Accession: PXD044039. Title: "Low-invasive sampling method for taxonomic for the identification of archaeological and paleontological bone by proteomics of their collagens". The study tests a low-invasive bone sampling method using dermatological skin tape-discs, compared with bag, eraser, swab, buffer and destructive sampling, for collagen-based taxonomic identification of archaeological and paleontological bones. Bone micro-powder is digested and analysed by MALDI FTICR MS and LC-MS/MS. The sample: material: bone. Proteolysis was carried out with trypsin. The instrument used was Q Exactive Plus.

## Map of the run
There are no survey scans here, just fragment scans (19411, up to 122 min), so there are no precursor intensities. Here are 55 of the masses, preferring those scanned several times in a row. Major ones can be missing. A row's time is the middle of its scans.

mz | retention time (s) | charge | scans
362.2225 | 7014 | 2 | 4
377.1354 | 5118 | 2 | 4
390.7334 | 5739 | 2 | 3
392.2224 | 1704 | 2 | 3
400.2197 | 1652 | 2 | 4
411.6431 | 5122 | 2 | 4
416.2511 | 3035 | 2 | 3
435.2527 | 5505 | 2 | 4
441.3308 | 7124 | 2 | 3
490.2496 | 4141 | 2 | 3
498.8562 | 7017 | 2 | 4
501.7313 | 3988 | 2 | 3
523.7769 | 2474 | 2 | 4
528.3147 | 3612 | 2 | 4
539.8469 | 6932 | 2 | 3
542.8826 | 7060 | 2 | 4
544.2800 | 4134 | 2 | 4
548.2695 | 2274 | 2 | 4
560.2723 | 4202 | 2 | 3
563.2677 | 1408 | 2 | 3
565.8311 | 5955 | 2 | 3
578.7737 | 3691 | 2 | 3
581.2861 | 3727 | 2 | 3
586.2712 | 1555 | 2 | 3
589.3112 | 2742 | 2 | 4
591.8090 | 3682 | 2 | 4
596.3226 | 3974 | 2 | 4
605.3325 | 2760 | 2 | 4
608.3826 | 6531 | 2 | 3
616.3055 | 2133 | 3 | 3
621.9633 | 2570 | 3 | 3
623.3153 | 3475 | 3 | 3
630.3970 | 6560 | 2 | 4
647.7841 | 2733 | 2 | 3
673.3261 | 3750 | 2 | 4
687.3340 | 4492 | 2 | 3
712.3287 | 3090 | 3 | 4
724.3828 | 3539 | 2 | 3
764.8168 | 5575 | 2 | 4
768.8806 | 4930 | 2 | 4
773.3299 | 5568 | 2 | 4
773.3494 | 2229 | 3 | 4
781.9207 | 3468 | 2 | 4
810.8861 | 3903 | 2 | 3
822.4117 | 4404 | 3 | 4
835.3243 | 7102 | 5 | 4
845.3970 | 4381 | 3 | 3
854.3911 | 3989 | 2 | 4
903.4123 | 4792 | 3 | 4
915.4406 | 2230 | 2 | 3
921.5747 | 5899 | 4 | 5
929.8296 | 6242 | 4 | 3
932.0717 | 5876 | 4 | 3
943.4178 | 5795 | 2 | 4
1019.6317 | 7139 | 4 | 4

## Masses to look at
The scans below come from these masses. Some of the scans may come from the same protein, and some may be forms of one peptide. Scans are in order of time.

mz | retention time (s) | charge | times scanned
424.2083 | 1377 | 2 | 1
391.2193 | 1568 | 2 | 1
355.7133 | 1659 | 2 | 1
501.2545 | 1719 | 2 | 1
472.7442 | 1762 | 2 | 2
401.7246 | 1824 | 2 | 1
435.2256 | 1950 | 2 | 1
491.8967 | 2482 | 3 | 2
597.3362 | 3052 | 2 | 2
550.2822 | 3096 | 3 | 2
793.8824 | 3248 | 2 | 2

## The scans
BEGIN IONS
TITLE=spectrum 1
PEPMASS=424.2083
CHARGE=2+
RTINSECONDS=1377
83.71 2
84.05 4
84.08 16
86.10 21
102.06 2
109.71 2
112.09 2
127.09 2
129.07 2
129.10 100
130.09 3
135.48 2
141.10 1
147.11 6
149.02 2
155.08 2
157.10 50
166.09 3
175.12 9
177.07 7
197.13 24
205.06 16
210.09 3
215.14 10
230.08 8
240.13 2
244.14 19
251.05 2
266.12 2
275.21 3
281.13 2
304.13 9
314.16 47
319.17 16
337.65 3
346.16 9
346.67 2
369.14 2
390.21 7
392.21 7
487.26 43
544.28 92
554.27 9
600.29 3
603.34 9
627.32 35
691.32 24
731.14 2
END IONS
Assignments:
y1 175.12
y3 319.17
y4 390.21
y5 487.26
y5^2 244.14
y6 544.28
y7 691.32
y7^2 346.16
b2 157.10
b3 304.13
y7-64 627.32
y7-64^2 314.16
y7-17^2 337.65
b3-64 240.13
a2 129.10
parent-64^2 392.21
internal GP-28 127.09
internal AG 129.07
internal GP 155.08
internal M(ox)G-28 177.07
internal M(ox)G 205.06
imm. R-17 112.09
Candidate sequences:
1) GVM(ox)GPAGSR [secure]

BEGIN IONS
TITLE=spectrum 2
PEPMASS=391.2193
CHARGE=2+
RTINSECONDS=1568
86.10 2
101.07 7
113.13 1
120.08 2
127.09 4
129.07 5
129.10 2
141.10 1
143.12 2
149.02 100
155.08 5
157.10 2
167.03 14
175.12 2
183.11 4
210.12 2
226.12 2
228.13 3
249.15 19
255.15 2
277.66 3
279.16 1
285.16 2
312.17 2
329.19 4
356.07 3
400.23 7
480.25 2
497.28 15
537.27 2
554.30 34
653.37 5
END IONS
Assignments:
y1 175.12
y3 329.19
y4 400.23
y5 497.28
y5^2 249.15
y6 554.30
y6^2 277.66
y7 653.37
b2 129.07
b3 228.13
b4 285.16
y2-17 255.15
y3-17 312.17
y5-17 480.25
y6-17 537.27
b3-18 210.12
a2 101.07
internal GP-28 127.09
internal VG-28 129.10
internal GP 155.08
internal VG 157.10
internal GPA 226.12
Candidate sequences:
1) GAVGPAGPR [secure]

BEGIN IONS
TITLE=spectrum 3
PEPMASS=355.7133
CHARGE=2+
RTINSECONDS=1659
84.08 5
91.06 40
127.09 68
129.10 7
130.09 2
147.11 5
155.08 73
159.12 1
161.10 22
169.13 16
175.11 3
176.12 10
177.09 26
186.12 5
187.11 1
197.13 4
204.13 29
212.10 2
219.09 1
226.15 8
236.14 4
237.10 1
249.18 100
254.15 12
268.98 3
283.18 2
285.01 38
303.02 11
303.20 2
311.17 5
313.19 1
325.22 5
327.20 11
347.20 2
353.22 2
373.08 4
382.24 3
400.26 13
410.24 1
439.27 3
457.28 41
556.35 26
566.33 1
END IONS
Assignments:
y1 147.11
y2 204.13
y3 303.20
y4 400.26
y5 457.28
y6 556.35
y7^2 327.20
b2 155.08
b3 254.15
b4 311.17
y1-18 129.10
y1-17 130.09
y2-18 186.12
y2-17 187.11
y4-18 382.24
b3-18 236.14
a2 127.09
a3 226.15
a4 283.18
parent-17^2 347.20
internal PV-28 169.13
internal PV 197.13
internal VGPV 353.22
imm. K-17 84.08
Candidate sequences:
1) GPVGPVGK [secure]

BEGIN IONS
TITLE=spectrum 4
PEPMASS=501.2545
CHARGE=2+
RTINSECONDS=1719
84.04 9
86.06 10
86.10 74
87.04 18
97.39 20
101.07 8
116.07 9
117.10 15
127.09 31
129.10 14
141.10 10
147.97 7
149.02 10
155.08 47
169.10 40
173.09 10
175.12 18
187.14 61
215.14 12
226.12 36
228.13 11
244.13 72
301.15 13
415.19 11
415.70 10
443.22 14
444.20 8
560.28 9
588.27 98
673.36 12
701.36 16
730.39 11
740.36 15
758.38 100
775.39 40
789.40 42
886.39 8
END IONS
Assignments:
y3 244.13
y4 301.15
b6 588.27
b7 701.36
b8 758.38
y3-18 226.12
b8-18 740.36
a6 560.28
a7 673.36
a8 730.39
internal GP-28 127.09
internal PA-28 141.10
internal GP 155.08
internal PA 169.10
imm. E-18 84.04
imm. L/I 86.10
Candidate sequences:
1) RGSTGEIGPAG [uncertain]

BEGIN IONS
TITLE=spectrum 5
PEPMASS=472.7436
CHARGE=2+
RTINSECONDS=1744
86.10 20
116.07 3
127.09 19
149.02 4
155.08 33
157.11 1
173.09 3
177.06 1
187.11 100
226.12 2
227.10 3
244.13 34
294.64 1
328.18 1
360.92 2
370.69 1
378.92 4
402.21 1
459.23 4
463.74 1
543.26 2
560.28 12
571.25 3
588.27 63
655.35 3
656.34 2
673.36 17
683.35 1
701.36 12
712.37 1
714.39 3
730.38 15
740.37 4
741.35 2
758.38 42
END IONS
Assignments:
y2 187.11
y3 244.13
b4 402.21
b5 459.23
b6 588.27
b6^2 294.64
b7 701.36
b8 758.38
y3-18 226.12
b6-17 571.25
b7-18 683.35
b8-18 740.37
b8-17 741.35
b8-18^2 370.69
a6 560.28
a7 673.36
a8 730.38
parent-18^2 463.74
internal GP-28 127.09
internal GP 155.08
imm. L/I 86.10
Candidate sequences:
1) RGSTGEIGPA [secure]

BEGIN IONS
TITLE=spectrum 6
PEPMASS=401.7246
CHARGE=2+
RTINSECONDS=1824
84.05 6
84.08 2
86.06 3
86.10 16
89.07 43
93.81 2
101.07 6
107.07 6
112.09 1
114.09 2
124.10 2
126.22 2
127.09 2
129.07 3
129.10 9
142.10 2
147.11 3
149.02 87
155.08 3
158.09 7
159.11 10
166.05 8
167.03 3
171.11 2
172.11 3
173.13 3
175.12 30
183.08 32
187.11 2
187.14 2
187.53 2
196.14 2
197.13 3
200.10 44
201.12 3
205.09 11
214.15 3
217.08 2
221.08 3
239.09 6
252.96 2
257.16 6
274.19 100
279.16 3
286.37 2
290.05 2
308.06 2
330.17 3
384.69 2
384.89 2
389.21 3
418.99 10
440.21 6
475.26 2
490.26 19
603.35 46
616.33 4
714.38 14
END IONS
Assignments:
y1 175.12
y2 274.19
y3 389.21
y4 490.26
y5 603.35
b2 200.10
y1-17 158.09
y2-17 257.16
y6-17 714.38
b2-17 183.08
a2 172.11
internal TD 217.08
internal ITD 330.17
imm. Q-17 84.05
imm. L/I 86.10
imm. Q 101.07
imm. R-17 112.09
Candidate sequences:
1) AQITDVR [secure]

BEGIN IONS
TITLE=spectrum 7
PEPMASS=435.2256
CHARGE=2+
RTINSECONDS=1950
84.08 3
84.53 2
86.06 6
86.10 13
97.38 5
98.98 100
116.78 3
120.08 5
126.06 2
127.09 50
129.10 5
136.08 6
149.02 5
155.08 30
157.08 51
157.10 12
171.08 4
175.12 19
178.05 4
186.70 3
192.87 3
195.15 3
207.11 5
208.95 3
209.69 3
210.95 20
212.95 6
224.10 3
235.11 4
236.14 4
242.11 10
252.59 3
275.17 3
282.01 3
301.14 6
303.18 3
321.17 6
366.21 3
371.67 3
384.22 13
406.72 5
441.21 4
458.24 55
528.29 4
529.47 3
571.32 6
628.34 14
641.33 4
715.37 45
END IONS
Assignments:
y1 175.12
y4 458.24
y5 571.32
y6 628.34
y7 715.37
y8^2 406.72
b2 155.08
b3 242.11
y4-17 441.21
b3-18 224.10
a2 127.09
imm. L/I 86.10
Candidate sequences:
1) GPSGLPGER [uncertain]
2) GPSGIPGER [uncertain]

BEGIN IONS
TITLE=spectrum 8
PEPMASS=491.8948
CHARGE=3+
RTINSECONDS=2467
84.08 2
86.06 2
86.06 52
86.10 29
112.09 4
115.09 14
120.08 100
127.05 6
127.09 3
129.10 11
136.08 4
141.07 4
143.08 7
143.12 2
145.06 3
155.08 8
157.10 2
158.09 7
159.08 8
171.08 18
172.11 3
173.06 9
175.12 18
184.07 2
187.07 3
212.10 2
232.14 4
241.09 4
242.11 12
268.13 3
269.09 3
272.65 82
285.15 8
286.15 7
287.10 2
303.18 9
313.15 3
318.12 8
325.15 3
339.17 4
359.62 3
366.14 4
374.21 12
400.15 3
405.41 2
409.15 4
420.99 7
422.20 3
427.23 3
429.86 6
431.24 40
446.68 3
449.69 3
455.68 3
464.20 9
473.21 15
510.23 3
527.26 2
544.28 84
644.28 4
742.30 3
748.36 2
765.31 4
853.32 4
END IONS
Assignments:
y1 175.12
y2 232.14
y3 303.18
y4 374.21
y5 431.24
y6 544.28
y6^2 272.65
b2 173.06
b4 287.10
y1-17 158.09
y3-17 286.15
y6-17 527.26
b4-18 269.09
b5-18 366.14
a2 145.06
internal AA-28 115.09
internal GP-28 127.09
internal TG-18 141.07
internal AA 143.08
internal GP 155.08
internal TG 159.08
internal P(ox)G 171.08
internal GGP 212.10
internal P(ox)GA 242.11
internal GPP(ox) 268.13
internal P(ox)GAA 313.15
internal GGPP(ox) 325.15
internal PP(ox)GA 339.17
imm. R-17 112.09
imm. F 120.08
Candidate sequences:
1) GDGGPP(ox)GATGFP(ox)GAAGR [favoured]
2) GDGGP(ox)PGATGFP(ox)GAAGR [outside chance]

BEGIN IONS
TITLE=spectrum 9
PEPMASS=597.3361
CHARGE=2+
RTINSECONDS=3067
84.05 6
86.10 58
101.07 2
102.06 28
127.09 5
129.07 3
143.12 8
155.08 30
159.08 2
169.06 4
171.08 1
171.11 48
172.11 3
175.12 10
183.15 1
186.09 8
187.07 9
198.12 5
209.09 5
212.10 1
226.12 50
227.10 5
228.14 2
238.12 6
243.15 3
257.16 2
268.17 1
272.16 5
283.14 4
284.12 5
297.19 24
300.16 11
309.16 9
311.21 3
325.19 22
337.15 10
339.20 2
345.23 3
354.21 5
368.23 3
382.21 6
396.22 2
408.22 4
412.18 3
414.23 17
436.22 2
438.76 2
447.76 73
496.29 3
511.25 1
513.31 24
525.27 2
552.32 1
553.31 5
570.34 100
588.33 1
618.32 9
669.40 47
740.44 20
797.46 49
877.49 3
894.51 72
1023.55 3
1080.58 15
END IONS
Assignments:
y1 175.12
y3 345.23
y5 513.31
y6 570.34
y7 669.40
y8 740.44
y9 797.46
y10 894.51
y10^2 447.76
y12 1080.58
b2 171.11
b3 300.16
b6 525.27
y5-17 496.29
y6-17 553.31
y10-17 877.49
b5-18 436.22
a2 143.12
a3 272.16
parent-18^2 588.33
internal GA-28 101.07
internal PG-28 127.09
internal GA 129.07
internal PG 155.08
internal GQ(deam)-28 159.08
internal GQ(deam) 187.07
internal PGA 226.12
internal Q(deam)P 227.10
internal GAV 228.14
internal GPAG 283.14
internal GQ(deam)P 284.12
internal PGAV 325.19
internal PAGI 339.20
internal PGAVG 382.21
imm. L/I 86.10
Candidate sequences:
1) IGQ(deam)PGAVGPAGIR [secure]

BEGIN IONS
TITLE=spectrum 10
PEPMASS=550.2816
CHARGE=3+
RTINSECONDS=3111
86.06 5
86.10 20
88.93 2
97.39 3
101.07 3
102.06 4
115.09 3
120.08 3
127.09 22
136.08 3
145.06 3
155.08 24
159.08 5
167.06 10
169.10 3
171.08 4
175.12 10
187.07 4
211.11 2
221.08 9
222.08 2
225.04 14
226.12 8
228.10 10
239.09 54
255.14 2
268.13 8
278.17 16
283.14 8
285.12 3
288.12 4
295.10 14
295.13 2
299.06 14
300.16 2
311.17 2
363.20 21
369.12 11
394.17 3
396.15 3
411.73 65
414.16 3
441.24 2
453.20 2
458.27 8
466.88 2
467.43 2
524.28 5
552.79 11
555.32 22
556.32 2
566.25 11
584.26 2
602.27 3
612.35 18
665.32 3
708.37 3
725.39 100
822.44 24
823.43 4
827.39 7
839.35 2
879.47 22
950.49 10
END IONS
Assignments:
y1 175.12
y4 458.27
y5 555.32
y5^2 278.17
y6 612.35
y7 725.39
y7^2 363.20
y8 822.44
y8^2 411.73
y9 879.47
y11^2 524.28
y12^2 552.79
b2 145.06
b7 602.27
b10 827.39
y4-17 441.24
y7-17 708.37
b3-18 228.10
b4-18 285.12
b5-18 414.16
b7-18 584.26
internal GP-28 127.09
internal GP 155.08
internal TG 159.08
internal PA 169.10
internal P(ox)G 171.08
internal GE 187.07
internal PP(ox) 211.11
internal GPA 226.12
internal GPP(ox) 268.13
internal GPAG 283.14
internal TGE 288.12
imm. L/I 86.10
imm. E 102.06
Candidate sequences:
1) GSTGEIGPAGPP(ox)GPP(ox)GLR [favoured]

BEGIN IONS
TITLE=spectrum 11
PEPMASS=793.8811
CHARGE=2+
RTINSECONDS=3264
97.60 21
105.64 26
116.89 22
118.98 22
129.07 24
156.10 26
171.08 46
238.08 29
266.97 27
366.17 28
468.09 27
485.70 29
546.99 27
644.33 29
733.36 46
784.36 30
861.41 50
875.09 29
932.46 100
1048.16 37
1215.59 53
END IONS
Assignments:
y10 1215.59
Candidate sequences:
1) QLEYNARNAYTDK via the M+1 peak [uncertain]
2) Q(deam)LEYNARNAYTDK [outside chance]

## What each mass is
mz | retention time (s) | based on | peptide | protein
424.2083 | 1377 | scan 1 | GVM(ox)GPAGSR | COL1A2
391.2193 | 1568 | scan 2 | GAVGPAGPR | COL1A2
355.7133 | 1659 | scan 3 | GPVGPVGK | COL1A2
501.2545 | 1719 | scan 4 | RGSTGEIGPAG (uncertain) | COL1A2, if the peptide is right
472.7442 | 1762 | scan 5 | RGSTGEIGPA | COL1A2
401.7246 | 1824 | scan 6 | AQITDVR | KRT9 of Homo sapiens (or a close relative), a contaminant
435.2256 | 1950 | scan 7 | GPSGLPGER (I or L uncertain) | COL1A2
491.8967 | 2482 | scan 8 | GDGGPP(ox)GATGFP(ox)GAAGR (uncertain) | COL1A2, if the peptide is right
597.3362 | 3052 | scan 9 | IGQ(deam)PGAVGPAGIR | COL1A2
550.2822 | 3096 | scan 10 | GSTGEIGPAGPP(ox)GPP(ox)GLR (uncertain) | COL1A2, if the peptide is right
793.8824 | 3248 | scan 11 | QLEYNARNAYTDK via the M+1 peak (uncertain) | PKP1, if the peptide is right

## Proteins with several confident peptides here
- Scans 1, 2, 3, 5, 7 and 9: 6 peptides of Collagen alpha-2(I) chain (COL1A2, P02465, Bos taurus). These scans cover residues 379-388, 413-421, 635-643, 965-972, 1043-1051 and 1066-1078 of its 1364 residues. Scans 4, 8 and 10 may belong here too.